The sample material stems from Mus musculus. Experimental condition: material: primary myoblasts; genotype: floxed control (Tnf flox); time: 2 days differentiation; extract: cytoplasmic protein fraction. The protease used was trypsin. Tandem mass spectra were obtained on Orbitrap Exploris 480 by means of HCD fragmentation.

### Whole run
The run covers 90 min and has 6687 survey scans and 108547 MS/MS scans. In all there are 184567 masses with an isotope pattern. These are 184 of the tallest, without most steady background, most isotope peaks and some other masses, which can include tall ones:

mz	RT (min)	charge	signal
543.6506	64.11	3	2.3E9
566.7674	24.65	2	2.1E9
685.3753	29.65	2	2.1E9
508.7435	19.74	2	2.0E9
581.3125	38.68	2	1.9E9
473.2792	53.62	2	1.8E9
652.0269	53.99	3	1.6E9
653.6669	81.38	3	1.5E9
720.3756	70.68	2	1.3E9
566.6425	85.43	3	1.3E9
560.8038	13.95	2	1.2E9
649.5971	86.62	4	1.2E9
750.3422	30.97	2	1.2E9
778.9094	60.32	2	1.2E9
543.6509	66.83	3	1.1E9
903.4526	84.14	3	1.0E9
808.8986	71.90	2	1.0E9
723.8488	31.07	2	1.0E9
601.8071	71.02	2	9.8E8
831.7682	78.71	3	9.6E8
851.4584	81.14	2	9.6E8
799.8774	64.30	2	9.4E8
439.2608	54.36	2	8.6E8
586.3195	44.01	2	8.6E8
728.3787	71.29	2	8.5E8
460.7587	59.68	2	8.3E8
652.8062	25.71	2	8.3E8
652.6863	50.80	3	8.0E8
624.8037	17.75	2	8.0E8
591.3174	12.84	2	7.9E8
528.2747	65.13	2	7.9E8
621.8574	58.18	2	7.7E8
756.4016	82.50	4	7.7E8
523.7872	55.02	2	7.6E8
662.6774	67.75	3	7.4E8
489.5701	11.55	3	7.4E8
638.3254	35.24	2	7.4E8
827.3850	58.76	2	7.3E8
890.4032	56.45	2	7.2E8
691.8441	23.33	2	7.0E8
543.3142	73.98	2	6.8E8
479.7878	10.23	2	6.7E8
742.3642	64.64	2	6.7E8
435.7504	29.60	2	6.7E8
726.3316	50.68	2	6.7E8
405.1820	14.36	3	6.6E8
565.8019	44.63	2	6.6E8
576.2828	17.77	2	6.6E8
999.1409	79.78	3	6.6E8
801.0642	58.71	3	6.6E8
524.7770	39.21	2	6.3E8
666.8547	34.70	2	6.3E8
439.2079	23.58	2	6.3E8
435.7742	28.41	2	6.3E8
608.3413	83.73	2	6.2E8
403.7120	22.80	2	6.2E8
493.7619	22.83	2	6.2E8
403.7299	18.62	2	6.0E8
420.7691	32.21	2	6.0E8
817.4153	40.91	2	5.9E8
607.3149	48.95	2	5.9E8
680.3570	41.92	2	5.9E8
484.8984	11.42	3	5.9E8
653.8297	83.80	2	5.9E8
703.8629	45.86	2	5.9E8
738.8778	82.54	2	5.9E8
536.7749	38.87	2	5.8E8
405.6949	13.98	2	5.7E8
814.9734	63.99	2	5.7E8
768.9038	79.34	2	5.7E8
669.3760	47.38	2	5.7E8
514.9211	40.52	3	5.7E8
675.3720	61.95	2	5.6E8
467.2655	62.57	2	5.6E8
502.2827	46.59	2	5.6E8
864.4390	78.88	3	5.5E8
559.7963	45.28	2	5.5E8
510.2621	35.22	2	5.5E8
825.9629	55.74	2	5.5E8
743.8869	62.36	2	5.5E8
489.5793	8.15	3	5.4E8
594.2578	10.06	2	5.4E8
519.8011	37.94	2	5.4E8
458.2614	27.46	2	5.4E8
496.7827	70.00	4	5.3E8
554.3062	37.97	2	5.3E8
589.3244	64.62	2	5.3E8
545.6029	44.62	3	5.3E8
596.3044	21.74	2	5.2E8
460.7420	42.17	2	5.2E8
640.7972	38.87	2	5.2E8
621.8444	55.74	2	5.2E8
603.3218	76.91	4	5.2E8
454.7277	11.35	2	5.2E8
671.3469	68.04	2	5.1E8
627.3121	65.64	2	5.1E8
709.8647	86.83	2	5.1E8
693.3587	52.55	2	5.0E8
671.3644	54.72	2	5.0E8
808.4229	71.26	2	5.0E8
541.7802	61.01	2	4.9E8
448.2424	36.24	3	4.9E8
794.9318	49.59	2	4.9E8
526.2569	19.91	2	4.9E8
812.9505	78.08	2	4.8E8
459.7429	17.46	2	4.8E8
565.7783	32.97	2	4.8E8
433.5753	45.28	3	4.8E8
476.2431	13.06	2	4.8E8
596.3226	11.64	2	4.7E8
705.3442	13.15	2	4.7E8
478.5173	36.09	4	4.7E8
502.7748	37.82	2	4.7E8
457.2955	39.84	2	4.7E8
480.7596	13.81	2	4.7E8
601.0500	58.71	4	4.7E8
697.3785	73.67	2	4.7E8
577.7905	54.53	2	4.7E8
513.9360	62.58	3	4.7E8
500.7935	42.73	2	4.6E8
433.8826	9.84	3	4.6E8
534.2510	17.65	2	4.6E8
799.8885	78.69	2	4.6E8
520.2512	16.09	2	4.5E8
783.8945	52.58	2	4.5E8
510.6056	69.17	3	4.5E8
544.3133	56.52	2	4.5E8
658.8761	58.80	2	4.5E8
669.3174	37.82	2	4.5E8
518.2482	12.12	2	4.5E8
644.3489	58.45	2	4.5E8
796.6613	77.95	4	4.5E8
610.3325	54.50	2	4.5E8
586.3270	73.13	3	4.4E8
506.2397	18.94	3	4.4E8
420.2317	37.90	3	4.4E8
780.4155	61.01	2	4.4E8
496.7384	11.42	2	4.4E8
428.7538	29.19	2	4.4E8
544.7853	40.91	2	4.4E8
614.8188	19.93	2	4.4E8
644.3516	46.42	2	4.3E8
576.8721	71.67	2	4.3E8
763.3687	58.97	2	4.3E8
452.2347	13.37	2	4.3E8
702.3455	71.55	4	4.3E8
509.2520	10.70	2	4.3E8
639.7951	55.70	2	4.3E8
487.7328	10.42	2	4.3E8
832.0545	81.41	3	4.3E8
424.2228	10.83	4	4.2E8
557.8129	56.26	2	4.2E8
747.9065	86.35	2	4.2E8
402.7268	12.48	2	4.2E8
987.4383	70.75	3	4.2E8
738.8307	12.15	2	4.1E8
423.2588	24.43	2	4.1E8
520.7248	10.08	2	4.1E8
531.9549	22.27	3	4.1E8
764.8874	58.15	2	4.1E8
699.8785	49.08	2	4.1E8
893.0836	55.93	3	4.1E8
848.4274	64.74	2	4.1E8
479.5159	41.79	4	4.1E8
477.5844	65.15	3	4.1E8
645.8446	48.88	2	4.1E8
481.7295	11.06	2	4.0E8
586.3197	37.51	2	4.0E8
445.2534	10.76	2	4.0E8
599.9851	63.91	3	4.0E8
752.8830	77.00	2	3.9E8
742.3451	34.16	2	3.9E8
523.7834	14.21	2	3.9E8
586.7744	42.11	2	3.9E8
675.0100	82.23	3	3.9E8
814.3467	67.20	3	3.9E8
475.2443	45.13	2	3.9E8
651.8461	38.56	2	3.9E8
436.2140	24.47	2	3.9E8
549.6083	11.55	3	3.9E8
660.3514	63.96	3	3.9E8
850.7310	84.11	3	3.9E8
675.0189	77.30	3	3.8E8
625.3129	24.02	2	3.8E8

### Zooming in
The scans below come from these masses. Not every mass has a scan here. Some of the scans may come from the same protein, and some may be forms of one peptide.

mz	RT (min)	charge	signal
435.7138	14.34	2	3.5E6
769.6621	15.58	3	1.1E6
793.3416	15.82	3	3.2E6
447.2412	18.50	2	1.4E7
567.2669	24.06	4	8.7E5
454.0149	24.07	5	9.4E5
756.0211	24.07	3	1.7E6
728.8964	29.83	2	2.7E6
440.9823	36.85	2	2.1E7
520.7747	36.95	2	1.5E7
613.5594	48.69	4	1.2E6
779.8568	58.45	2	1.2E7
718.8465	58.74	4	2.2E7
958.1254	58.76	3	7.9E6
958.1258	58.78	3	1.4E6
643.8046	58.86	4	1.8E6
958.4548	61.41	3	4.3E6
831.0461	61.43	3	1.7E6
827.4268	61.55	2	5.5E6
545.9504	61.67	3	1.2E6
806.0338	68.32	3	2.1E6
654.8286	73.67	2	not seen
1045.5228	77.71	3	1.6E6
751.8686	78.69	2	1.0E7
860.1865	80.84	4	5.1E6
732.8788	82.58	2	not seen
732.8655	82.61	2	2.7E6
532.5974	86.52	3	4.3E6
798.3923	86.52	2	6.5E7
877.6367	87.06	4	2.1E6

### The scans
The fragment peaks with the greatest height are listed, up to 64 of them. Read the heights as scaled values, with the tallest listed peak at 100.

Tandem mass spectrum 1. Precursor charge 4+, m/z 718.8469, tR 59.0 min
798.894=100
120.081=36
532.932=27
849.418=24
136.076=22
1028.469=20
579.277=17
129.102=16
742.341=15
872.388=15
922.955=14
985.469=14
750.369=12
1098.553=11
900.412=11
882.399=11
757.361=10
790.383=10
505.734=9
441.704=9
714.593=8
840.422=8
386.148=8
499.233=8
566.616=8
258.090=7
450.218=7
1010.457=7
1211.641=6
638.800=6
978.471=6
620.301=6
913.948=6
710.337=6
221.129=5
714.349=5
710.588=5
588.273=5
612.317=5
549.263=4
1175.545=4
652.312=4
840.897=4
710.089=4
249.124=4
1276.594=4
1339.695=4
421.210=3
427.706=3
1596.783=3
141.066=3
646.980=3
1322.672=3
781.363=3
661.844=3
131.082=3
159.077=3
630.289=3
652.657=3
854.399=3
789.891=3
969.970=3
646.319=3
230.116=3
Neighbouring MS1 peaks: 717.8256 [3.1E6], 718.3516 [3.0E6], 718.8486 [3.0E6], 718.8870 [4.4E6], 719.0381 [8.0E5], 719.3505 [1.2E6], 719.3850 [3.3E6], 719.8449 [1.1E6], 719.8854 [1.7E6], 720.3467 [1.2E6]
Hits: {"KYESAYGTQFTPC[Carbamidomethyl]QLLLDHANNSSK": "confident"}
Source protein: Trifunctional enzyme subunit alpha, mitochondrial (Hadha, Q8BMS1)
Fragment annotation:
- y(14)²⁺, 798.89
- immonium F, 120.08
- y(14)³⁺, 532.93
- y(15)²⁺, 849.42
- immonium Y, 136.08
- b(9), 1028.47
- b(5), 579.28
- y(1)-H2O, 129.10
- b(6), 742.34
- y(8), 872.39
- y(16)²⁺, 922.96
- y(9), 985.47
- y(13)²⁺, 750.37
- y(10), 1098.55
- b(8), 900.41
- b(8)-H2O, 882.40
- y(7), 757.36
- y(14)-NH3²⁺, 790.38
- b(9)-H2O²⁺, 505.73
- b(8)-H2O²⁺, 441.70
- precursor-NH3⁴⁺, 714.59
- y(15)-H2O²⁺, 840.42
- int. PC[Carbamidomethyl]Q, 386.15
- int. PC[Carbamidomethyl]QL, 499.23
- y(15)³⁺, 566.62
- int. PC[Carbamidomethyl], 258.09
- b(9)-H2O, 1010.46
- y(11), 1211.64
- b(11)²⁺, 638.80
- y(17)-NH3²⁺, 978.47
- y(6), 620.30
- y(16)-H2O²⁺, 913.95
- int. FT-CO, 221.13
- precursor-H2O⁴⁺, 714.35
- b(10)²⁺, 588.27
- int. PC[Carbamidomethyl]QLL, 612.32
- y(5), 549.26
- b(10), 1175.55
- int. FT, 249.12
- b(11), 1276.59
- y(12), 1339.70
- b(3), 421.21
- y(14), 1596.78
- int. SA-H2O, 141.07
- y(12)-NH3, 1322.67
- y(12)-NH3²⁺, 661.84
- int. SA-CO, 131.08
- int. SA, 159.08
- b(11)-NH3²⁺, 630.29
- y(14)-H2O²⁺, 789.89
- int. TQ, 230.12

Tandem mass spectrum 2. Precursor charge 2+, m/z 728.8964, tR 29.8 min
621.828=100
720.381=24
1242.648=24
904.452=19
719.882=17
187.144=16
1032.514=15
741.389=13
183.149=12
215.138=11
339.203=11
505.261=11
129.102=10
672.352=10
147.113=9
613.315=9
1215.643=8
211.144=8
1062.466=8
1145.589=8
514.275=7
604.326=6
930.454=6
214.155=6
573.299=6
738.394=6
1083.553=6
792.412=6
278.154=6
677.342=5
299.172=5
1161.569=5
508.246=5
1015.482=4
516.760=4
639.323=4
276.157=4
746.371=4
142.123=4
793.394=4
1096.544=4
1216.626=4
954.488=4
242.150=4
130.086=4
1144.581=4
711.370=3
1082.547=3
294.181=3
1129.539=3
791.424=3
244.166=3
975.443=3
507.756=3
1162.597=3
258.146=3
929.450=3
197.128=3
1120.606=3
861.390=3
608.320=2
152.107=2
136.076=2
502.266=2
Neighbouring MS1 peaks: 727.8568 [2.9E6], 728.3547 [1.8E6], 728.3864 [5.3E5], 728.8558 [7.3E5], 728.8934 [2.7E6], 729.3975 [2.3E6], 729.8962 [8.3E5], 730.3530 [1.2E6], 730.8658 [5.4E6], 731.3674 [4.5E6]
Hits: {"LTPLQYHVTQEK": "confident"}
Source protein: Methionine-R-sulfoxide reductase B3, mitochondrial (Msrb3, Q8BU85)
Fragment annotation:
- y(10)²⁺, 621.83
- precursor-NH3²⁺, 720.38
- y(10), 1242.65
- y(7), 904.45
- precursor-H2O²⁺, 719.88
- a(2), 187.14
- y(8), 1032.51
- y(6), 741.39
- int. PL-CO, 183.15
- b(2), 215.14
- int. PLQ, 339.20
- y(4), 505.26
- y(1)-H2O, 129.10
- y(11)²⁺, 672.35
- y(1), 147.11
- y(10)-NH3²⁺, 613.32
- int. PL, 211.14
- y(9), 1145.59
- y(5), 604.33
- int. LQ-CO, 214.16
- y(9)²⁺, 573.30
- int. PLQYHV, 738.39
- y(8)-NH3²⁺, 508.25
- y(8)-NH3, 1015.48
- y(8)²⁺, 516.76
- int. PLQYH, 639.32
- y(2), 276.16
- int. LQ, 242.15
- y(1)-NH3, 130.09
- b(3)-H2O, 294.18
- y(8)-H2O²⁺, 507.76
- y(2)-H2O, 258.15
- b(2)-H2O, 197.13
- immonium Y, 136.08
- int. PLQY, 502.27

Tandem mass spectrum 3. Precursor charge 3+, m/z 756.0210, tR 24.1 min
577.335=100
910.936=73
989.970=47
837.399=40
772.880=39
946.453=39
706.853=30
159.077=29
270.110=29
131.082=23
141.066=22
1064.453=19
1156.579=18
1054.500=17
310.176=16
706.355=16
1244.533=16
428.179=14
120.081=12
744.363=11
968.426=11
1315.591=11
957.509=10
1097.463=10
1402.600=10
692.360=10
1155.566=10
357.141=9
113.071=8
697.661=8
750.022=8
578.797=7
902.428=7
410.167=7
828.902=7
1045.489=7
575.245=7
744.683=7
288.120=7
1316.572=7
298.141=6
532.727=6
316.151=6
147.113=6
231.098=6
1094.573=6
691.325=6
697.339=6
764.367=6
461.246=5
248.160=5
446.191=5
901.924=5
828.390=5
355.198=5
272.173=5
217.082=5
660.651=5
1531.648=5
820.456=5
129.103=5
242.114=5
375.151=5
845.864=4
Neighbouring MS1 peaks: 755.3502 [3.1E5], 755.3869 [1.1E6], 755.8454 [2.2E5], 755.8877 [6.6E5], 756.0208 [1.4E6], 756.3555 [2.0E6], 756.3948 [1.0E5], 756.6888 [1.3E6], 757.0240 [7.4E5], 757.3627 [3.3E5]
Hits: {"GTESAFEGEYTHHKDPGIYK": "confident"}
Source protein: Methionine-R-sulfoxide reductase B3, mitochondrial (Msrb3, Q8BU85)
Fragment annotation:
- y(5), 577.34
- y(15)²⁺, 910.94
- y(17)²⁺, 989.97
- y(14)²⁺, 837.40
- y(13)²⁺, 772.88
- y(16)²⁺, 946.45
- b(2), 159.08
- b(3)-H2O, 270.11
- a(2), 131.08
- b(2)-H2O, 141.07
- y(18)²⁺, 1054.50
- y(2), 310.18
- b(5)-H2O, 428.18
- immonium F, 120.08
- y(12)²⁺, 744.36
- y(8), 957.51
- y(6), 692.36
- b(4)-H2O, 357.14
- precursor-H2O³⁺, 750.02
- y(15)-NH3²⁺, 902.43
- y(18)-H2O²⁺, 1045.49
- b(6)-H2O, 575.25
- b(3), 288.12
- y(1), 147.11
- int. TE, 231.10
- y(9), 1094.57
- y(13)-NH3²⁺, 764.37
- b(5), 446.19
- y(15)-H2O²⁺, 901.92
- y(14)-H2O²⁺, 828.39
- int. ES, 217.08
- y(7), 820.46
- y(1)-H2O, 129.10
- b(4), 375.15

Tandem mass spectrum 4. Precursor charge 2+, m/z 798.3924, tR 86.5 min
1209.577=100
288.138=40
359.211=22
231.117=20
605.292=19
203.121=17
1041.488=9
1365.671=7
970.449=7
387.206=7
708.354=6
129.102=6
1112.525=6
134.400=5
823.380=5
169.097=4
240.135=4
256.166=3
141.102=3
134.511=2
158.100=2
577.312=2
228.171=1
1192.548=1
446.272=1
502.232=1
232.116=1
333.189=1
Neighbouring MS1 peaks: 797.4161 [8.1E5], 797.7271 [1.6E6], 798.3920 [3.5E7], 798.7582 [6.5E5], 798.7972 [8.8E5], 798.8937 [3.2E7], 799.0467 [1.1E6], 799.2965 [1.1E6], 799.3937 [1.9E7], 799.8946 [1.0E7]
Hits: {"MVGVPAAFDMMLTGR": "confident"}
Source protein: Trifunctional enzyme subunit alpha, mitochondrial (Hadha, Q8BMS1)
Fragment annotation:
- y(11), 1209.58
- b(3), 288.14
- a(4), 359.21
- b(2), 231.12
- y(11)²⁺, 605.29
- a(2), 203.12
- y(9), 1041.49
- y(13), 1365.67
- y(8), 970.45
- b(4), 387.21
- y(6), 708.35
- y(10), 1112.53
- y(7), 823.38
- int. PA, 169.10
- int. PAA, 240.14
- int. VGV, 256.17
- int. PA-CO, 141.10
- y(5), 577.31
- y(11)-NH3, 1192.55
- y(4), 446.27
- int. PAAFD, 502.23
- y(3), 333.19

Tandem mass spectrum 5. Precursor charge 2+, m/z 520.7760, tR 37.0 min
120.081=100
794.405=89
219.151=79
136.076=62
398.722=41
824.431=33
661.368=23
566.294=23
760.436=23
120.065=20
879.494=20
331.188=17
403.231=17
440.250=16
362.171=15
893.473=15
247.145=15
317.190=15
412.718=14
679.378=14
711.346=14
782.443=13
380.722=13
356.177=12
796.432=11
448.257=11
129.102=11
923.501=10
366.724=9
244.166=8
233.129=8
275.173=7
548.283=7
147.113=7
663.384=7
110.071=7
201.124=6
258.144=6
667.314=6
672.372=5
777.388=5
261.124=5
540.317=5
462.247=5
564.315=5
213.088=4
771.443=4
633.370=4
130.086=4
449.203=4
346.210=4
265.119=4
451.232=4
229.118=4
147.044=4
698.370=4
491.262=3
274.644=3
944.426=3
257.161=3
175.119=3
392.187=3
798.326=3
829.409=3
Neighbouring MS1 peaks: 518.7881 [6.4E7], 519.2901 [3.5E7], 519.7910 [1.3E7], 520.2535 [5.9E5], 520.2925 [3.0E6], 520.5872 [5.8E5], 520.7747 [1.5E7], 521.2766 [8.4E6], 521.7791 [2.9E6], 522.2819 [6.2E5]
Hits: {"FVDLYGAQK": "confident"}
Source protein: Trifunctional enzyme subunit alpha, mitochondrial (Hadha, Q8BMS1)
Fragment annotation:
- immonium F, 120.08
- y(7), 794.41
- a(2), 219.15
- immonium Y, 136.08
- y(5), 566.29
- y(4), 403.23
- b(3), 362.17
- y(8), 893.47
- b(2), 247.15
- y(6), 679.38
- y(1)-H2O, 129.10
- y(2), 275.17
- y(1), 147.11
- int. DL-CO, 201.12
- y(2)-NH3, 258.14
- y(1)-NH3, 130.09
- int. DLYG, 449.20
- y(3), 346.21
- int. DL, 229.12
- y(2)-H2O, 257.16

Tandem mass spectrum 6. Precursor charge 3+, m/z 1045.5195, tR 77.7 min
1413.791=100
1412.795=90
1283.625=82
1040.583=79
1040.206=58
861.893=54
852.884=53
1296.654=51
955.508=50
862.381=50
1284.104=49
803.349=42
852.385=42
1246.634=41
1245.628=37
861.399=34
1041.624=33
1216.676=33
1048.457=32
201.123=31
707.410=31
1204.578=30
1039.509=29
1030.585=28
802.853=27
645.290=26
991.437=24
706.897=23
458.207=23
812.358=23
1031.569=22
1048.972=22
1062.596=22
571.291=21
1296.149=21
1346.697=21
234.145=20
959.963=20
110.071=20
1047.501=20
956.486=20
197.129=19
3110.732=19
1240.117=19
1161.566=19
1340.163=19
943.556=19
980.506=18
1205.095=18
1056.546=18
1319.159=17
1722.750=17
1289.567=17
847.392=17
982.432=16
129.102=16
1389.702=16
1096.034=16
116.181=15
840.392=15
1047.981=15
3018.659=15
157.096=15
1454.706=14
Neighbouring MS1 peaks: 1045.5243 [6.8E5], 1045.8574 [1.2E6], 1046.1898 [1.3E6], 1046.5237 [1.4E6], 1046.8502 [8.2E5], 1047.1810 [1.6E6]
Hits: {"EVESVTPEHC[Carbamidomethyl]IFASNTSALPINQIAAVSK plus a sodium ion in place of a proton (+21.982 Da), site not determined": "possible"}
Source protein: Trifunctional enzyme subunit alpha, mitochondrial (Hadha, Q8BMS1), if the peptide is right
Fragment annotation:
- y(14) iso1, 1413.79
- y(14), 1412.80
- b(15)-H2O²⁺, 852.88
- y(24)²⁺ iso1, 1296.65
- y(23)²⁺, 1245.63
- a(2), 201.12
- precursor-H2O³⁺, 1039.51
- b(18)²⁺, 991.44
- y(14)²⁺, 706.90
- y(24)²⁺, 1296.15
- y(2), 234.15
- immonium H, 110.07
- y(9), 943.56
- b(15), 1722.75
- b(18)-H2O²⁺, 982.43
- y(1)-H2O, 129.10
- b(19)²⁺, 1047.98

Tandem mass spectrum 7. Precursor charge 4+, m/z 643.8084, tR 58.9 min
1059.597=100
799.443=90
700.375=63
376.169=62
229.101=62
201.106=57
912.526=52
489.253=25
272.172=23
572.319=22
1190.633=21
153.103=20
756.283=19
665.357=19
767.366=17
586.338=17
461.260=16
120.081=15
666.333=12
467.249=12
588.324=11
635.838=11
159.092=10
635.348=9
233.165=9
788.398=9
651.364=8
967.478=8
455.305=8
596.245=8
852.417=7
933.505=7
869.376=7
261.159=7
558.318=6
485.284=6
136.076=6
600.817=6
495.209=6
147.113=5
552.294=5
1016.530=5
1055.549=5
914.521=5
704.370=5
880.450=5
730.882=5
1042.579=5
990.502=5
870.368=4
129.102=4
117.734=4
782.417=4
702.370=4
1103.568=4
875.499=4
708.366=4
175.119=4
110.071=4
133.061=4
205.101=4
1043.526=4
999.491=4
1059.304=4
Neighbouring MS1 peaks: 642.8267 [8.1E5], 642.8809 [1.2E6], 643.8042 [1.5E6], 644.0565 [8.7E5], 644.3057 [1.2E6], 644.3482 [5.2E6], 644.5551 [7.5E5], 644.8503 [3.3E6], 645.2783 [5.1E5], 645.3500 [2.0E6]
Hits: {"RTPLQHEAPLWMDQLC[Carbamidomethyl]TGC[Carbamidomethyl]MK": "probable"}
Source protein: 5'-nucleotidase domain containing 2 (Nt5dc2, A0A2I3BR81)
Fragment annotation:
- b(10)²⁺, 572.32
- y(6), 756.28
- b(11)²⁺, 665.36
- b(8)²⁺, 467.25
- immonium W, 159.09
- b(13)²⁺, 788.40
- y(5), 596.25
- b(14)²⁺, 852.42
- b(8), 933.51
- y(7), 869.38
- y(4), 495.21
- y(1), 147.11
- b(12)²⁺, 730.88
- y(1)-H2O, 129.10
- immonium H, 110.07
Probably co-isolated: PMFIVNTNVPR [z=2] - y(1) 175.12, b(2) 229.10, y(2) 272.17, b(3) 376.17, y(4) 485.28, b(4) 489.25, b(5) 588.32, y(6) 700.38, b(6) 702.37, y(7) 799.44, y(8) 912.53, b(9) 1016.53, y(9) 1059.60, y(10) 1190.63

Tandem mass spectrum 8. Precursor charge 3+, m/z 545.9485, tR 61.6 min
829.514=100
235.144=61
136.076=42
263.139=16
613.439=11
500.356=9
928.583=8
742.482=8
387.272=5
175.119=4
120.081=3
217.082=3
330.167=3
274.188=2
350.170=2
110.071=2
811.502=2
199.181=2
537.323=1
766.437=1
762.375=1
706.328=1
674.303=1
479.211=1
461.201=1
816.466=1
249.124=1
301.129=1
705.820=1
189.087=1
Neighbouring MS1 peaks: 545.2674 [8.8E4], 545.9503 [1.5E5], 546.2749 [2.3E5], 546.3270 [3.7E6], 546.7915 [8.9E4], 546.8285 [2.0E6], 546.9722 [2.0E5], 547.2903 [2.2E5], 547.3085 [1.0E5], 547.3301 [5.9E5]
Hits: no confident match

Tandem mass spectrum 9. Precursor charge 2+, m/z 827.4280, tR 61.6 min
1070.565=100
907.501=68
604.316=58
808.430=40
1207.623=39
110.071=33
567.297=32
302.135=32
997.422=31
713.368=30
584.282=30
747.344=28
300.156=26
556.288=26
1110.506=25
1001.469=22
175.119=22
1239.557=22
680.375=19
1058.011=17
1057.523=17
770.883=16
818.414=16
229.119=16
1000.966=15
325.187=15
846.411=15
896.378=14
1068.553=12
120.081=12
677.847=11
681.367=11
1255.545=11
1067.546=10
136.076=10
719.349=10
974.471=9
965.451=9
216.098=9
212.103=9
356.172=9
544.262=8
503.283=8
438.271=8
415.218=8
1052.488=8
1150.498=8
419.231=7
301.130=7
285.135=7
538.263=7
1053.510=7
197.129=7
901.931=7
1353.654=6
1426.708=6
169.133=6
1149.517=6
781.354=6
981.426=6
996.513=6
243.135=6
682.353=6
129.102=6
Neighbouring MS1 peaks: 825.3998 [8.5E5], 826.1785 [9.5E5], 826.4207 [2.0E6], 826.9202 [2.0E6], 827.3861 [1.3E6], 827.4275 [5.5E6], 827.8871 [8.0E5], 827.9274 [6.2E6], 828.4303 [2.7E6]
Hits: {"IDAFHYVQLGTAYR": "confident"}
Source protein: 5'-nucleotidase domain containing 2 (Nt5dc2, A0A2I3BR81)
Fragment annotation:
- y(9), 1070.57
- y(8), 907.50
- y(10)²⁺, 604.32
- y(7), 808.43
- y(10), 1207.62
- immonium H, 110.07
- y(12)²⁺, 713.37
- b(5), 584.28
- b(6), 747.34
- b(3), 300.16
- a(5), 556.29
- y(1), 175.12
- y(6), 680.38
- y(13)²⁺, 770.88
- precursor-H2O²⁺, 818.41
- b(2), 229.12
- b(7), 846.41
- immonium F, 120.08
- y(11)²⁺, 677.85
- immonium Y, 136.08
- a(6), 719.35
- b(8), 974.47
- int. AFH, 356.17
- int. HY, 301.13
- int. FH, 285.14

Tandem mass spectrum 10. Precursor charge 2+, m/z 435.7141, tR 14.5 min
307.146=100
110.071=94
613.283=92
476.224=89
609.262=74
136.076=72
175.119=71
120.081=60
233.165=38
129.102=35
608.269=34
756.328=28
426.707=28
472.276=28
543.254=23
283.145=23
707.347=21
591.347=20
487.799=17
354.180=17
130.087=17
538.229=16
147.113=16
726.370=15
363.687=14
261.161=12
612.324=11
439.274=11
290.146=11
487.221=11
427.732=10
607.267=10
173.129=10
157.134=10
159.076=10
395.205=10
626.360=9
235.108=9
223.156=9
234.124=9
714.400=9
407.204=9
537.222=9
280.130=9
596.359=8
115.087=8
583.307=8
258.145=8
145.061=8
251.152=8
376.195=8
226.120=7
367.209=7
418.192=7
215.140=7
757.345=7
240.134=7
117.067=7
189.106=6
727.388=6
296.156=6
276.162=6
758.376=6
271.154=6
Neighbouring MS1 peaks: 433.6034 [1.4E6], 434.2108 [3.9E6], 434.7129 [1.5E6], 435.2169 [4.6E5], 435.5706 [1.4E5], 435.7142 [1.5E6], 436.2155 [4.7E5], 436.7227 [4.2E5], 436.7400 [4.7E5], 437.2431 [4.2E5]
Hits: {"GSLHWDR": "confident"}
Source protein: 5'-nucleotidase domain containing 2 (Nt5dc2, A0A2I3BR81)
Fragment annotation:
- y(4)²⁺, 307.15
- immonium H, 110.07
- y(4), 613.28
- y(3), 476.22
- y(1), 175.12
- precursor-H2O²⁺, 426.71
- y(5), 726.37
- y(5)²⁺, 363.69
- y(2), 290.15
- b(4), 395.21
- int. LH-CO, 223.16
- y(6)²⁺, 407.20
- b(3), 258.15
- b(2), 145.06
- int. LH, 251.15
- a(4), 367.21
- b(3)-H2O, 240.13
- a(2), 117.07

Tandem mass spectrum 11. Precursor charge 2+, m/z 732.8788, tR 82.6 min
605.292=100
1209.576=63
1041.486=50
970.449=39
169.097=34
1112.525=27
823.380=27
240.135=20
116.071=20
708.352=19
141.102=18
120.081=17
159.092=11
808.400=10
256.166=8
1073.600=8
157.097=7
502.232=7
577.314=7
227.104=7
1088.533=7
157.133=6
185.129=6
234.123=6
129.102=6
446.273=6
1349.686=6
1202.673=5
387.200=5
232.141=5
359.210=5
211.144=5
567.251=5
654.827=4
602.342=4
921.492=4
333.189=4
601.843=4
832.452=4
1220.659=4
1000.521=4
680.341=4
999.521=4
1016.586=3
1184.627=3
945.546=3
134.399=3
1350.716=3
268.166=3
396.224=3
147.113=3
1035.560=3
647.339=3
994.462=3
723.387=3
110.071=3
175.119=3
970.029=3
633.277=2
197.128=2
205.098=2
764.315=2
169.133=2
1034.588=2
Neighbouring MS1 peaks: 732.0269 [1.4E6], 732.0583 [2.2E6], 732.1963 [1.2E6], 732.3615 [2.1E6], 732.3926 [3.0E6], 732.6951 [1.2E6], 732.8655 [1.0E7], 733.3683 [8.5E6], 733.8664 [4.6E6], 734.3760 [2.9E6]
Against scan 4, the neutral mass is about 131.03 Da lighter. The peaks in common include scan 4's y(5), y(6), y(7), y(8), y(9), y(10), y(11) and y(11)²⁺.
Hits: {"VGVPAAFDMMLTGR": "probable"}
Source protein: Trifunctional enzyme subunit alpha, mitochondrial (Hadha, Q8BMS1)
Fragment annotation:
- y(11)²⁺, 605.29
- y(11), 1209.58
- y(9), 1041.49
- y(8), 970.45
- int. PA, 169.10
- y(10), 1112.53
- y(7), 823.38
- int. PAA, 240.14
- y(6), 708.35
- int. PA-CO, 141.10
- immonium F, 120.08
- b(3), 256.17
- b(2), 157.10
- int. PAAFD, 502.23
- y(5), 577.31
- a(2), 129.10
- y(4), 446.27
- int. PAAF, 387.20
- y(2), 232.14
- y(12)²⁺, 654.83
- y(3), 333.19
- int. VPA, 268.17
- y(1), 175.12
- int. VP, 197.13
- int. VP-CO, 169.13

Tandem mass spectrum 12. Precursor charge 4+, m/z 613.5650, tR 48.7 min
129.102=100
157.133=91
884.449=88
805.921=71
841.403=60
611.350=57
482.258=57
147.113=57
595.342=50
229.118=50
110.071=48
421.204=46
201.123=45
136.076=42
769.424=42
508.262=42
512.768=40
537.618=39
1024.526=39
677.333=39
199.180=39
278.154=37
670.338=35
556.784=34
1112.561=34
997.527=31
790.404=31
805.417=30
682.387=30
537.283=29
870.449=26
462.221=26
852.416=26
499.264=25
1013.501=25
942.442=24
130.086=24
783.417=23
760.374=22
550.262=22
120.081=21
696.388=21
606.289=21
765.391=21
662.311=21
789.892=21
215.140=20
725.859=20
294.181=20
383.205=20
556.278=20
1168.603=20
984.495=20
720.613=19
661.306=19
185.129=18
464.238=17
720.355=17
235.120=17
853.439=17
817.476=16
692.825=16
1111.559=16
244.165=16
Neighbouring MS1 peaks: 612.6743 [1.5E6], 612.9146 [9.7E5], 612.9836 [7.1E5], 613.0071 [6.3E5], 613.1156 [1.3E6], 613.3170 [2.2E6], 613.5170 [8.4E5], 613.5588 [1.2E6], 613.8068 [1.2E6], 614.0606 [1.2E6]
Hits: {"RPPMLTSSNQDLSPHIAGVGDMK": "probable"}
Source protein: Mitochondrial nicotinamide adenine dinucleotide transporter SLC25A51 (Slc25a51, Q5HZI9)
Fragment annotation:
- y(1)-H2O, 129.10
- b(4), 482.26
- y(1), 147.11
- b(5), 595.34
- immonium H, 110.07
- y(10)²⁺, 512.77
- y(10), 1024.53
- y(7), 677.33
- y(2), 278.15
- y(13)²⁺, 670.34
- b(10)²⁺, 556.78
- b(10), 1112.56
- y(8), 790.40
- b(8), 870.45
- y(1)-NH3, 130.09
- b(7), 783.42
- b(6), 696.39
- y(6), 606.29
- b(12)-NH3²⁺, 662.31
- y(14)-NH3²⁺, 725.86
- b(7)-H2O²⁺, 383.21
- y(11)²⁺, 556.28
- b(9), 984.50
- y(9)²⁺, 464.24
- b(8)-NH3, 853.44
- y(11), 1111.56

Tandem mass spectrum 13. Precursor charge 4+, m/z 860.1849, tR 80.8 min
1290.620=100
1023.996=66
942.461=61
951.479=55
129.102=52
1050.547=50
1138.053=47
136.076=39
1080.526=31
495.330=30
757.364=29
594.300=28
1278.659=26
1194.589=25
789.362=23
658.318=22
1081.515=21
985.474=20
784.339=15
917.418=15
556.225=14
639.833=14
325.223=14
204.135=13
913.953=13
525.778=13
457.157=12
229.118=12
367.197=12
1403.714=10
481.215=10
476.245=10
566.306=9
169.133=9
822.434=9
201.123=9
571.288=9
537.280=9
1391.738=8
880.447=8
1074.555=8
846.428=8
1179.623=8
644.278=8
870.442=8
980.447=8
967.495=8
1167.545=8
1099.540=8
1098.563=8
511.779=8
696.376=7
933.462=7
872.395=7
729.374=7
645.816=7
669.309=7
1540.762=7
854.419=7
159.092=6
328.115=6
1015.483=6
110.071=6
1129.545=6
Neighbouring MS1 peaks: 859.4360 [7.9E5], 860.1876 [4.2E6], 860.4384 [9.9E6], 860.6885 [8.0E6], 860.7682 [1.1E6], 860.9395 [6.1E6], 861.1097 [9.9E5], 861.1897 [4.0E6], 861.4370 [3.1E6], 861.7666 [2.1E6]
Hits: {"GLKPVPDDEVIDLYGGTQHIPLYQMSGFYGK": "confident"}
Source protein: 5'-nucleotidase domain containing 2 (Nt5dc2, A0A2I3BR81)
Fragment annotation:
- y(11), 1290.62
- y(18)²⁺, 1024.00
- y(17)²⁺, 942.46
- b(9), 951.48
- y(1)-H2O, 129.10
- b(10), 1050.55
- y(20)²⁺, 1138.05
- immonium Y, 136.08
- y(19)²⁺, 1080.53
- b(5), 495.33
- b(12), 1278.66
- y(21)²⁺, 1194.59
- y(7), 789.36
- y(6), 658.32
- y(8), 917.42
- int. PDDEV, 556.23
- b(12)²⁺, 639.83
- int. KPV, 325.22
- y(2), 204.14
- y(16)²⁺, 913.95
- b(10)²⁺, 525.78
- int. PDDE, 457.16
- int. EV, 229.12
- y(3), 367.20
- y(12), 1403.71
- b(9)²⁺, 476.25
- b(8), 822.43
- int. EV-CO, 201.12
- y(5), 571.29
- b(13), 1391.74
- b(20)²⁺, 1074.56
- b(22)²⁺, 1179.62
- b(13)²⁺, 696.38
- b(9)-H2O, 933.46
- y(11)²⁺, 645.82
- int. PDDEVI, 669.31
- y(13), 1540.76
- int. PDD, 328.12
- y(18)-NH3²⁺, 1015.48
- immonium H, 110.07
- y(20)-NH3²⁺, 1129.55

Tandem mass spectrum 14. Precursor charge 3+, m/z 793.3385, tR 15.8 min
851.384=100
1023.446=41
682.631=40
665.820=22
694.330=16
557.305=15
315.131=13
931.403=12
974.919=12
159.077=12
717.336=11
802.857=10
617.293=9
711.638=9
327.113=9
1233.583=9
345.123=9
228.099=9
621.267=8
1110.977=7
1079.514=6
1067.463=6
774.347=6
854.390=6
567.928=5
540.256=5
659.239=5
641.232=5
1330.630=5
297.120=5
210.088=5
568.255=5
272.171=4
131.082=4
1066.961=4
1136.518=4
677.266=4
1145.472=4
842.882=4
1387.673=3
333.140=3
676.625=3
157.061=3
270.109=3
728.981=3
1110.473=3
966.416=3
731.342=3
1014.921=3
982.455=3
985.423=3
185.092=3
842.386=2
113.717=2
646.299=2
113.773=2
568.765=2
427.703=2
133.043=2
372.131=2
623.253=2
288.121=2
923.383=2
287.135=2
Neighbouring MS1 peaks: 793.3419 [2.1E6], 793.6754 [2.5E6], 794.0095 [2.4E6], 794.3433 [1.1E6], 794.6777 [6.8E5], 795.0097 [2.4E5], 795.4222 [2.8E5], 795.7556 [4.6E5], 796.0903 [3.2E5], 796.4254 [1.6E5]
Hits: {"ASSSPSC[Carbamidomethyl]PGC[Carbamidomethyl]GPPGPGAHC[Carbamidomethyl]PSTPR": "confident"}
Source protein: 5'-nucleotidase domain containing 2 (Nt5dc2, A0A2I3BR81)
Fragment annotation:
- y(17)²⁺, 851.38
- y(20)²⁺, 1023.45
- y(13)²⁺, 665.82
- y(14)²⁺, 694.33
- y(5), 557.31
- b(4)-H2O, 315.13
- y(18)²⁺, 931.40
- y(19)²⁺, 974.92
- b(2), 159.08
- y(6), 717.34
- y(16)²⁺, 802.86
- y(12)²⁺, 617.29
- y(21)³⁺, 711.64
- int. PSC[Carbamidomethyl]-H2O, 327.11
- y(12), 1233.58
- int. PSC[Carbamidomethyl], 345.12
- b(3)-H2O, 228.10
- y(22)²⁺ iso1, 1110.98
- y(10), 1079.51
- y(21)²⁺ iso1, 1067.46
- y(15)²⁺, 774.35
- y(7), 854.39
- y(10)²⁺, 540.26
- b(7)-H2O, 659.24
- y(13), 1330.63
- y(2), 272.17
- a(2), 131.08
- y(21)²⁺, 1066.96
- y(11), 1136.52
- b(7), 677.27
- y(23)-NH3²⁺, 1145.47
- y(17)-NH3²⁺, 842.88
- y(14), 1387.67
- b(4), 333.14
- y(22)²⁺, 1110.47
- y(19)-NH3²⁺, 966.42
- y(20)-NH3²⁺, 1014.92
- y(9), 982.46
- int. SP, 185.09
- y(17)-H2O²⁺, 842.39
- y(11)²⁺, 568.77
- y(7)²⁺, 427.70
- immonium C(cam), 133.04
- int. PGC[Carbamidomethyl]G, 372.13

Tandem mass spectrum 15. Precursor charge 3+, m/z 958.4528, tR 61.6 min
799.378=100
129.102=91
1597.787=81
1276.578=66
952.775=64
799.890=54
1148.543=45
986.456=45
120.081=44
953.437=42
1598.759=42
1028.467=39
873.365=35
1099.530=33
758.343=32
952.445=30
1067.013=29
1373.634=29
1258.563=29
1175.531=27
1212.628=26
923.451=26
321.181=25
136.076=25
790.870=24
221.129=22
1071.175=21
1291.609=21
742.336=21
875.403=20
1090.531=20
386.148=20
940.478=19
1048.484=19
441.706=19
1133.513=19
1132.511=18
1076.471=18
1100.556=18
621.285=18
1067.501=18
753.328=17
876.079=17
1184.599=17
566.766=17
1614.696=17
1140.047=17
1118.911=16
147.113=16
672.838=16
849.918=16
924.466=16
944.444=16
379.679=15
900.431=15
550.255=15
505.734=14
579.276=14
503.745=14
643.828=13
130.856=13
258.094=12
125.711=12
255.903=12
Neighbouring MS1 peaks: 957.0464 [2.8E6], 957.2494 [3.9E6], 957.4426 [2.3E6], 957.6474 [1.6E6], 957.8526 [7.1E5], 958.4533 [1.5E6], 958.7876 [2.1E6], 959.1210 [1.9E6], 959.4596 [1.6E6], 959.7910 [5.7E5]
Compared with scan 1, the neutral mass is about 0.98 Da heavier. Shared peaks include that scan's b(5), b(6), b(9), b(10) and b(11). Shifted by that mass: that scan's y(5) to 550.26, y(6) to 621.29, y(7) to 758.34, y(8) to 873.37, y(9) to 986.46.
Hits: {"KYESAYGTQFTPC[Carbamidomethyl]QLLLDHANN[Deamidated]SSK": "likely", "KYESAYGTQFTPC[Carbamidomethyl]QLLLDHAN[Deamidated]NSSK": "unlikely"}
Source protein: Trifunctional enzyme subunit alpha, mitochondrial (Hadha, Q8BMS1)
Fragment annotation under the best match:
- b(7), 799.38
- y(1)-H2O, 129.10
- y(14), 1597.79
- b(11), 1276.58
- precursor-NH3³⁺, 952.78
- y(9), 986.46
- immonium F, 120.08
- b(9), 1028.47
- y(8), 873.37
- y(10), 1099.53
- y(7), 758.34
- precursor-H2O³⁺, 952.45
- b(12), 1373.63
- b(11)-H2O, 1258.56
- b(10), 1175.53
- y(11), 1212.63
- y(16)²⁺, 923.45
- y(3), 321.18
- immonium Y, 136.08
- y(14)-NH3²⁺, 790.87
- y(23)²⁺, 1291.61
- b(6), 742.34
- int. PC[Carbamidomethyl]Q, 386.15
- b(8)-H2O²⁺, 441.71
- y(6), 621.29
- y(1), 147.11
- y(15)²⁺, 849.92
- b(16)²⁺, 944.44
- y(7)²⁺, 379.68
- y(5), 550.26
- b(9)-H2O²⁺, 505.73
- b(5), 579.28

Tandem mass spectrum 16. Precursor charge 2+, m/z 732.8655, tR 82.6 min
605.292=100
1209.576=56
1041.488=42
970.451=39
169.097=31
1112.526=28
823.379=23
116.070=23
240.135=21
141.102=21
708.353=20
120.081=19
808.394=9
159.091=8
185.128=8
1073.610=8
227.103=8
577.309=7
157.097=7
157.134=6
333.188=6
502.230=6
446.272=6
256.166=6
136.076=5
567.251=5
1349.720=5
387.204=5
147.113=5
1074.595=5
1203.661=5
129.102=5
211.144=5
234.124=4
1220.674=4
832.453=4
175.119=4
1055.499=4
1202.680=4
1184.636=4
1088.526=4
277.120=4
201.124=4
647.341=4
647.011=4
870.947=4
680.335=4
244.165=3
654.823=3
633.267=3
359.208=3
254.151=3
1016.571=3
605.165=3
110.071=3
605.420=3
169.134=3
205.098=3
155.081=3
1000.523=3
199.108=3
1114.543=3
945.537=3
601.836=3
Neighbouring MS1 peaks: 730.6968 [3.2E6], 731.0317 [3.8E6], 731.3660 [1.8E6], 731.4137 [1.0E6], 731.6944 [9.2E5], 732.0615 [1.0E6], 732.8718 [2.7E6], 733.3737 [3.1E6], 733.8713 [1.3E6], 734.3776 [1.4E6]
Same precursor as scan 11 and at about the same time. Shared peaks include that scan's y(6), y(7), y(8), y(9), y(10), y(11), y(11)²⁺ and y(12)²⁺.
Hits: {"VGVPAAFDMMLTGR": "probable"}
Source protein: Trifunctional enzyme subunit alpha, mitochondrial (Hadha, Q8BMS1)
Fragment annotation:
- y(11)²⁺, 605.29
- y(11), 1209.58
- y(9), 1041.49
- y(8), 970.45
- int. PA, 169.10
- y(10), 1112.53
- y(7), 823.38
- int. PAA, 240.14
- int. PA-CO, 141.10
- y(6), 708.35
- immonium F, 120.08
- y(5), 577.31
- b(2), 157.10
- y(3), 333.19
- int. PAAFD, 502.23
- y(4), 446.27
- b(3), 256.17
- int. PAAF, 387.20
- a(2), 129.10
- y(1), 175.12
- y(12)²⁺, 654.82
- int. PAAFDM, 633.27
- int. GVP, 254.15
- b(11)-H2O, 1114.54

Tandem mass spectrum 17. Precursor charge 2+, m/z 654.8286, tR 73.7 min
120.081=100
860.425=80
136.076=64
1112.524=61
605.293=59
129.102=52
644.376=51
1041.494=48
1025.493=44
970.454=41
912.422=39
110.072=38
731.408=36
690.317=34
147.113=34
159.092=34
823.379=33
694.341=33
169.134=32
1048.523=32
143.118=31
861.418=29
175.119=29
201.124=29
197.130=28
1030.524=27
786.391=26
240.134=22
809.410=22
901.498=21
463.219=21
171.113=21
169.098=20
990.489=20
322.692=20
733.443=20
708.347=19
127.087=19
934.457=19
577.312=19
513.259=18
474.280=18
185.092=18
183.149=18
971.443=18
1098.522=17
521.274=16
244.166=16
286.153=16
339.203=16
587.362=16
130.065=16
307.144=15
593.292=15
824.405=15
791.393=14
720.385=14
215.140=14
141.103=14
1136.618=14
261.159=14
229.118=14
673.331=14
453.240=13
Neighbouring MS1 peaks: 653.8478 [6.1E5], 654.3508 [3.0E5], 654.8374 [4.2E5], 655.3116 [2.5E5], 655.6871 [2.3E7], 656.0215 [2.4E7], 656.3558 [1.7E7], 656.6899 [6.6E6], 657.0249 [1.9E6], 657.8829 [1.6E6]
Against scan 16, the neutral mass is about 156.07 Da lighter. Recurring here: that scan's y(1), y(5), y(6), y(7), y(8), y(9), y(10) and y(11)²⁺.
Hits: {"VPAAFDMMLTGR": "confident"}
Source protein: Trifunctional enzyme subunit alpha, mitochondrial (Hadha, Q8BMS1)
Fragment annotation:
- immonium F, 120.08
- y(10), 1112.52
- y(11)²⁺, 605.29
- y(9), 1041.49
- y(8), 970.45
- y(7), 823.38
- a(2), 169.13
- y(1), 175.12
- b(2), 197.13
- int. PAA, 240.13
- y(6), 708.35
- y(5), 577.31
- b(4), 339.20

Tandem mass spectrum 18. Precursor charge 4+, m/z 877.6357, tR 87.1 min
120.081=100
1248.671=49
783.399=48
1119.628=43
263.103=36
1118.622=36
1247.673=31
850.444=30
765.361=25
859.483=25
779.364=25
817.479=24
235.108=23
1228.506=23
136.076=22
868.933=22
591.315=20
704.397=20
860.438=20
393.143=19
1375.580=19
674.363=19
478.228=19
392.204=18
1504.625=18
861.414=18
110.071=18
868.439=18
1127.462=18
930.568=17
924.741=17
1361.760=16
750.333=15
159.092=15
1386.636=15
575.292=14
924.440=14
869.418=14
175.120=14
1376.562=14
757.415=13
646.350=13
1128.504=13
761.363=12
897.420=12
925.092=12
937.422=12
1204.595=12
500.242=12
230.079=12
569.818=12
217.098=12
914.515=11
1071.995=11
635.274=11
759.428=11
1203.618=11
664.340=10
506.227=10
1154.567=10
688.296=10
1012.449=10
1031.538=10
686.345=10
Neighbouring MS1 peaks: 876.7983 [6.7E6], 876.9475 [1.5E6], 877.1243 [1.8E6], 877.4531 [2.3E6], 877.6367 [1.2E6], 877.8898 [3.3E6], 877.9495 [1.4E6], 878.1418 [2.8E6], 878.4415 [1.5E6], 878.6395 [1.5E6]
Hits: {"FDSGSGWPAFHDVISSEAIEFTDDFSYGMHR": "probable"}
Source protein: Methionine-R-sulfoxide reductase B3, mitochondrial (Msrb3, Q8BU85)
Fragment annotation:
- immonium F, 120.08
- b(2), 263.10
- a(2), 235.11
- y(10), 1228.51
- immonium Y, 136.08
- y(11), 1375.58
- y(12), 1504.63
- immonium H, 110.07
- y(9), 1127.46
- y(6), 750.33
- immonium W, 159.09
- y(1), 175.12
- y(7), 897.42
- y(4), 500.24
- y(11)²⁺, 688.30
- y(8), 1012.45

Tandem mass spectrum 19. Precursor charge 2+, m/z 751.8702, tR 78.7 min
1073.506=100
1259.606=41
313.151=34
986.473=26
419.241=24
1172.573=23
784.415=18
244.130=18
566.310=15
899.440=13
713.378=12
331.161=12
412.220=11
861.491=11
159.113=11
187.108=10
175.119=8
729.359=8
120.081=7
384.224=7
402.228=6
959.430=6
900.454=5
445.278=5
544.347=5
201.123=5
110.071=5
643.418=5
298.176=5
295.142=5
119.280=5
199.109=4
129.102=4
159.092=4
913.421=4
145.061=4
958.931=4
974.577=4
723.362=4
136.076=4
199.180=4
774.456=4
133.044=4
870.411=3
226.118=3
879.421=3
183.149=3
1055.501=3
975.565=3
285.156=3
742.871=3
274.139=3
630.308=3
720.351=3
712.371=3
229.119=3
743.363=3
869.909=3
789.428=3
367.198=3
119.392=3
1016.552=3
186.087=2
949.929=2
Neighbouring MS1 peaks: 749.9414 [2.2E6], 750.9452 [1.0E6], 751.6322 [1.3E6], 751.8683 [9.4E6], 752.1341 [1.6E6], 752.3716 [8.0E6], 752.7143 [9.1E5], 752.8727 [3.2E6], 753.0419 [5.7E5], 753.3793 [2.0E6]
Hits: unassigned
Seems to contain ions of: IQHSITAQDHQPTPDSC[Carbamidomethyl]IISMVVGQLK [z=4] - y(4) 445.28, y(5) 544.35, y(6) 643.42, y(7) 774.46, y(8) 861.49, y(9) 974.58, b(11) 1259.61

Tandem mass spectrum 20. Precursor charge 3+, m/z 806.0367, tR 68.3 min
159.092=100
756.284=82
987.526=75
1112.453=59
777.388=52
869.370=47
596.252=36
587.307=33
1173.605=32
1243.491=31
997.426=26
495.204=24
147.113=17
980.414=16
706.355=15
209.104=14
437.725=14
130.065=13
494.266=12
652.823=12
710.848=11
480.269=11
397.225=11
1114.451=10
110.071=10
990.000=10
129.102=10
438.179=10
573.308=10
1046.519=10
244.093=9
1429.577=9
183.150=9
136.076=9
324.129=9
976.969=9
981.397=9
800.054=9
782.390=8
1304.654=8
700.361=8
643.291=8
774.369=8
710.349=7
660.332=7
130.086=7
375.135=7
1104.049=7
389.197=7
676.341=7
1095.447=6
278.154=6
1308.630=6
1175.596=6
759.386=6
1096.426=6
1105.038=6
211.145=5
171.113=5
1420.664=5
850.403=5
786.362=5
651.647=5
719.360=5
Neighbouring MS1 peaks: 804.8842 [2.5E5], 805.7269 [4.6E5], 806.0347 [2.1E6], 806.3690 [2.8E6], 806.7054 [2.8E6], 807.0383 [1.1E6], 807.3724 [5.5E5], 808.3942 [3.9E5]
Compared with scan 7, this peptide measures about 156.12 Da lighter. Shared peaks include scan 7's y(1), y(4), y(5), y(6) and y(7). Shifted by that mass, divided by the ion's charge: that scan's b(8) to 777.39 (b(7) here), b(8)²⁺ to 389.20 (b(7)²⁺ here), b(10)²⁺ to 494.27 (b(9)²⁺ here), b(11)²⁺ to 587.31 (b(10)²⁺ here), b(12)²⁺ to 652.82 (b(11)²⁺ here).
Hits: {"TPLQHEAPLWMDQLC[Carbamidomethyl]TGC[Carbamidomethyl]MK": "confident"}
Source protein: 5'-nucleotidase domain containing 2 (Nt5dc2, A0A2I3BR81)
Fragment annotation:
- immonium W, 159.09
- y(6), 756.28
- b(9), 987.53
- y(9), 1112.45
- b(7), 777.39
- y(7), 869.37
- y(5), 596.25
- b(10)²⁺, 587.31
- b(10), 1173.61
- y(10), 1243.49
- y(8), 997.43
- y(4), 495.20
- y(1), 147.11
- b(6), 706.36
- b(8)²⁺, 437.73
- b(9)²⁺, 494.27
- b(11)²⁺, 652.82
- int. PLW, 397.23
- immonium H, 110.07
- y(1)-H2O, 129.10
- y(3), 438.18
- int. DQ, 244.09
- y(11), 1429.58
- int. PL-CO, 183.15
- b(11), 1304.65
- int. PLWMD, 643.29
- b(13)²⁺, 774.37
- y(1)-NH3, 130.09
- int. MDQ, 375.14
- b(7)²⁺, 389.20
- int. PLQHEA, 676.34
- y(2), 278.15
- b(7)-H2O, 759.39
- int. PL, 211.15
- a(2), 171.11

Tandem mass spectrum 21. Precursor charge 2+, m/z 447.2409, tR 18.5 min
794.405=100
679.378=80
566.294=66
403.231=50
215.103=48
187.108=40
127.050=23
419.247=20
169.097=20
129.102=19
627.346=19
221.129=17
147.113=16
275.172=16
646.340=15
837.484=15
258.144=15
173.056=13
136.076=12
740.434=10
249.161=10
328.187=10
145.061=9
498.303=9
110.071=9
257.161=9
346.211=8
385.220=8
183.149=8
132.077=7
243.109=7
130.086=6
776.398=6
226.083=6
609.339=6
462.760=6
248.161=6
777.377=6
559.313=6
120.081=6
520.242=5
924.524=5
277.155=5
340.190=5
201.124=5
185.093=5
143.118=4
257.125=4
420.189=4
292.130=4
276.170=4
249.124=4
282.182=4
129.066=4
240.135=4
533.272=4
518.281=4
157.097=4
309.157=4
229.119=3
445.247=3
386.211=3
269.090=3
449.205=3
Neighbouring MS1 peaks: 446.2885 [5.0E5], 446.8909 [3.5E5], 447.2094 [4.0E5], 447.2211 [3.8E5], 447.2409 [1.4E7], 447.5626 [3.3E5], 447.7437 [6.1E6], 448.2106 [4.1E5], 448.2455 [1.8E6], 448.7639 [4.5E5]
Against scan 5, this peptide measures about 147.07 Da lighter. The peaks in common include that scan's y(1), y(2), y(3), y(4), y(5), y(6) and y(7). Moved by the same mass: that scan's b(3) to 215.10 (b(2) here).
Hits: {"VDLYGAQK": "confident"}
Source protein: Trifunctional enzyme subunit alpha, mitochondrial (Hadha, Q8BMS1)
Fragment annotation:
- y(7), 794.41
- y(6), 679.38
- y(5), 566.29
- y(4), 403.23
- b(2), 215.10
- a(2), 187.11
- y(1)-H2O, 129.10
- y(1), 147.11
- y(2), 275.17
- y(2)-NH3, 258.14
- immonium Y, 136.08
- int. LY-CO, 249.16
- b(3), 328.19
- y(2)-H2O, 257.16
- y(3), 346.21
- y(4)-H2O, 385.22
- y(1)-NH3, 130.09
- y(7)-H2O, 776.40
- y(7)-NH3, 777.38
- int. LY, 277.16
- y(6)²⁺, 340.19
- int. DL-CO, 201.12
- int. GAQ, 257.13
- int. YGAQ, 420.19
- int. YGA, 292.13
- int. GA, 129.07
- int. DL, 229.12
- int. DLYG, 449.21

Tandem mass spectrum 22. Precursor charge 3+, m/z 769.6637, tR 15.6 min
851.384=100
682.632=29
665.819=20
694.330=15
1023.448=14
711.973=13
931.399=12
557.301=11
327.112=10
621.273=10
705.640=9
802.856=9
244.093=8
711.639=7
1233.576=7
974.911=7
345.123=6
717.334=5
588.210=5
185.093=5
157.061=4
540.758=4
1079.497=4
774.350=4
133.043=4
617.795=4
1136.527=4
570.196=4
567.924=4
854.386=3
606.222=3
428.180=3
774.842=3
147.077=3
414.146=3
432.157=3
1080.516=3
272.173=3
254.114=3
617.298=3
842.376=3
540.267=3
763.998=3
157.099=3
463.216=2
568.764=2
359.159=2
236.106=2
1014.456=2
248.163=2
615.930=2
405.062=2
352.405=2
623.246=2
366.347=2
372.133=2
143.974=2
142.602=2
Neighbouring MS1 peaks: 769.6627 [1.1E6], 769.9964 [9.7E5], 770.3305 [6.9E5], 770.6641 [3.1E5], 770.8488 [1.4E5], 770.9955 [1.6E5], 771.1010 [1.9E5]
Against scan 14, the neutral mass is about 71.02 Da lighter. Shared peaks include that scan's y(14)²⁺, y(15)²⁺, y(16)²⁺, y(17)²⁺, y(18)²⁺, y(19)²⁺, y(20)²⁺ and y(21)³⁺.
Hits: {"SSSPSC[Carbamidomethyl]PGC[Carbamidomethyl]GPPGPGAHC[Carbamidomethyl]PSTPR": "confident"}
Source protein: 5'-nucleotidase domain containing 2 (Nt5dc2, A0A2I3BR81)
Fragment annotation:
- y(17)²⁺, 851.38
- y(20)³⁺, 682.63
- y(13)²⁺, 665.82
- y(14)²⁺, 694.33
- y(20)²⁺, 1023.45
- y(21)³⁺ iso1, 711.97
- y(18)²⁺, 931.40
- y(5), 557.30
- int. PSC[Carbamidomethyl]-H2O, 327.11
- y(16)²⁺, 802.86
- b(3)-H2O, 244.09
- y(21)³⁺, 711.64
- y(12), 1233.58
- y(19)²⁺, 974.91
- int. PSC[Carbamidomethyl], 345.12
- y(6), 717.33
- b(6)-H2O, 588.21
- int. SP, 185.09
- b(2)-H2O, 157.06
- y(10), 1079.50
- y(15)²⁺, 774.35
- immonium C(cam), 133.04
- y(12)²⁺ iso1, 617.80
- y(11), 1136.53
- y(7), 854.39
- b(6), 606.22
- b(5)-H2O, 428.18
- a(2), 147.08
- int. SPSC[Carbamidomethyl], 432.16
- y(2), 272.17
- y(12)²⁺, 617.30
- y(17)-H2O²⁺, 842.38
- y(10)²⁺, 540.27
- precursor-NH3³⁺, 764.00
- int. SP-CO, 157.10
- y(8)²⁺, 463.22
- y(11)²⁺, 568.76
- b(4), 359.16
- int. PGC[Carbamidomethyl]G, 372.13

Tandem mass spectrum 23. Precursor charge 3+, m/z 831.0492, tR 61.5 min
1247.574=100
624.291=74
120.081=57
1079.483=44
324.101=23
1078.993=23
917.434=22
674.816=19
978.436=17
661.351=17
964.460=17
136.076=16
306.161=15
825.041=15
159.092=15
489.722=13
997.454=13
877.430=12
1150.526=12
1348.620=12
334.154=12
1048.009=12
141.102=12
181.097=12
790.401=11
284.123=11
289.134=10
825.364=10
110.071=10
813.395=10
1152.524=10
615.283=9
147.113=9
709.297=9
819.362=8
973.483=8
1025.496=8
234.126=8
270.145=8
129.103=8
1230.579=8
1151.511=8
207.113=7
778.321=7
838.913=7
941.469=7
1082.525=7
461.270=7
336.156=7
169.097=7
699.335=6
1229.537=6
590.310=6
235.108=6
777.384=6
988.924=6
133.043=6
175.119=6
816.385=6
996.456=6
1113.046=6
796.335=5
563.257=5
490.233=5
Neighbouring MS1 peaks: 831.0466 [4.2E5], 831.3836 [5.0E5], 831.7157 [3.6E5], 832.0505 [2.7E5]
Hits: {"YC[Carbamidomethyl]INSASLSFTPADSSEAEGSGIK": "confident"}
Source protein: Methionine-R-sulfoxide reductase B3, mitochondrial (Msrb3, Q8BU85)
Fragment annotation:
- y(13), 1247.57
- y(13)²⁺, 624.29
- immonium F, 120.08
- y(11), 1079.48
- b(2), 324.10
- y(14)²⁺, 674.82
- b(9)-H2O, 978.44
- y(7), 661.35
- y(10), 964.46
- immonium Y, 136.08
- precursor-H2O³⁺, 825.04
- y(9), 877.43
- y(12), 1150.53
- y(14), 1348.62
- int. PA-CO, 141.10
- y(8), 790.40
- int. PAD, 284.12
- precursor-NH3³⁺, 825.36
- y(13)-H2O²⁺, 615.28
- y(1), 147.11
- b(6), 709.30
- int. TPA, 270.15
- y(1)-H2O, 129.10
- int. SF-CO, 207.11
- b(7)-H2O, 778.32
- y(5), 461.27
- int. SFT, 336.16
- int. PA, 169.10
- y(6), 590.31
- int. SF, 235.11
- immonium C(cam), 133.04
- b(9), 996.46
- b(7), 796.34

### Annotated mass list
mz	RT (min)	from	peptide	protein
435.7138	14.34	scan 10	GSLHWDR	Nt5dc2
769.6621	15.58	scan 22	SSSPSC[Carbamidomethyl]PGC[Carbamidomethyl]GPPGPGAHC[Carbamidomethyl]PSTPR	Nt5dc2
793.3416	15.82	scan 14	ASSSPSC[Carbamidomethyl]PGC[Carbamidomethyl]GPPGPGAHC[Carbamidomethyl]PSTPR	Nt5dc2
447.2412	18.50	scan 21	VDLYGAQK	Hadha
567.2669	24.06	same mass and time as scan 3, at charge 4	GTESAFEGEYTHHKDPGIYK	Msrb3
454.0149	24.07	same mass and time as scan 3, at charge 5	GTESAFEGEYTHHKDPGIYK	Msrb3
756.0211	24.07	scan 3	GTESAFEGEYTHHKDPGIYK	Msrb3
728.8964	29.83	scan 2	LTPLQYHVTQEK	Msrb3
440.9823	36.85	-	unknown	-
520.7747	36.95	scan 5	FVDLYGAQK	Hadha
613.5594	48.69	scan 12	RPPMLTSSNQDLSPHIAGVGDMK	Slc25a51
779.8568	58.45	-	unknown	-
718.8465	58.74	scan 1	KYESAYGTQFTPC[Carbamidomethyl]QLLLDHANNSSK	Hadha
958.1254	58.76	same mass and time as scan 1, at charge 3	KYESAYGTQFTPC[Carbamidomethyl]QLLLDHANNSSK	Hadha
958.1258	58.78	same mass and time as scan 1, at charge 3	KYESAYGTQFTPC[Carbamidomethyl]QLLLDHANNSSK	Hadha
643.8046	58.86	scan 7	RTPLQHEAPLWMDQLC[Carbamidomethyl]TGC[Carbamidomethyl]MK	Nt5dc2
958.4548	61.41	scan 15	KYESAYGTQFTPC[Carbamidomethyl]QLLLDHANN[Deamidated]SSK (site uncertain)	Hadha
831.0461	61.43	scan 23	YC[Carbamidomethyl]INSASLSFTPADSSEAEGSGIK	Msrb3
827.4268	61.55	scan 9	IDAFHYVQLGTAYR	Nt5dc2
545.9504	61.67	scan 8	unknown	-
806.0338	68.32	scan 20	TPLQHEAPLWMDQLC[Carbamidomethyl]TGC[Carbamidomethyl]MK	Nt5dc2
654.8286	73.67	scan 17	VPAAFDMMLTGR	Hadha
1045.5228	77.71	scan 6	EVESVTPEHC[Carbamidomethyl]IFASNTSALPINQIAAVSK and a sodium ion in place of a proton (+21.982 Da), position not fixed by the fragments (only a guess)	Hadha, if the peptide is right
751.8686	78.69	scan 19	unknown	-
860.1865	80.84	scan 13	GLKPVPDDEVIDLYGGTQHIPLYQMSGFYGK	Nt5dc2
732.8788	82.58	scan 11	VGVPAAFDMMLTGR	Hadha
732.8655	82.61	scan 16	VGVPAAFDMMLTGR	Hadha
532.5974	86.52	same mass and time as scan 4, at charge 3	MVGVPAAFDMMLTGR	Hadha
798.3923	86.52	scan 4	MVGVPAAFDMMLTGR	Hadha
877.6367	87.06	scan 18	FDSGSGWPAFHDVISSEAIEFTDDFSYGMHR	Msrb3

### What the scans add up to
- Scans 1, 4, 5, 11, 15, 16, 17 and 21: 6 peptides of Trifunctional enzyme subunit alpha, mitochondrial (Hadha, Q8BMS1). These scans cover residues 191-205, 720-728 and 735-759 of its 763 residues. Scan 6 may belong here too.
- Scans 2, 3, 18 and 23: 4 peptides of Methionine-R-sulfoxide reductase B3, mitochondrial (Msrb3, Q8BU85). These scans cover residues 114-145, 160-190 and 217-240 of its 253 residues.
- Scans 7, 9, 10, 13, 14, 20 and 22: 7 peptides of 5'-nucleotidase domain containing 2 (Nt5dc2, A0A2I3BR81). These scans cover residues 25-48, 166-210, 351-357 and 522-542 of its 553 residues.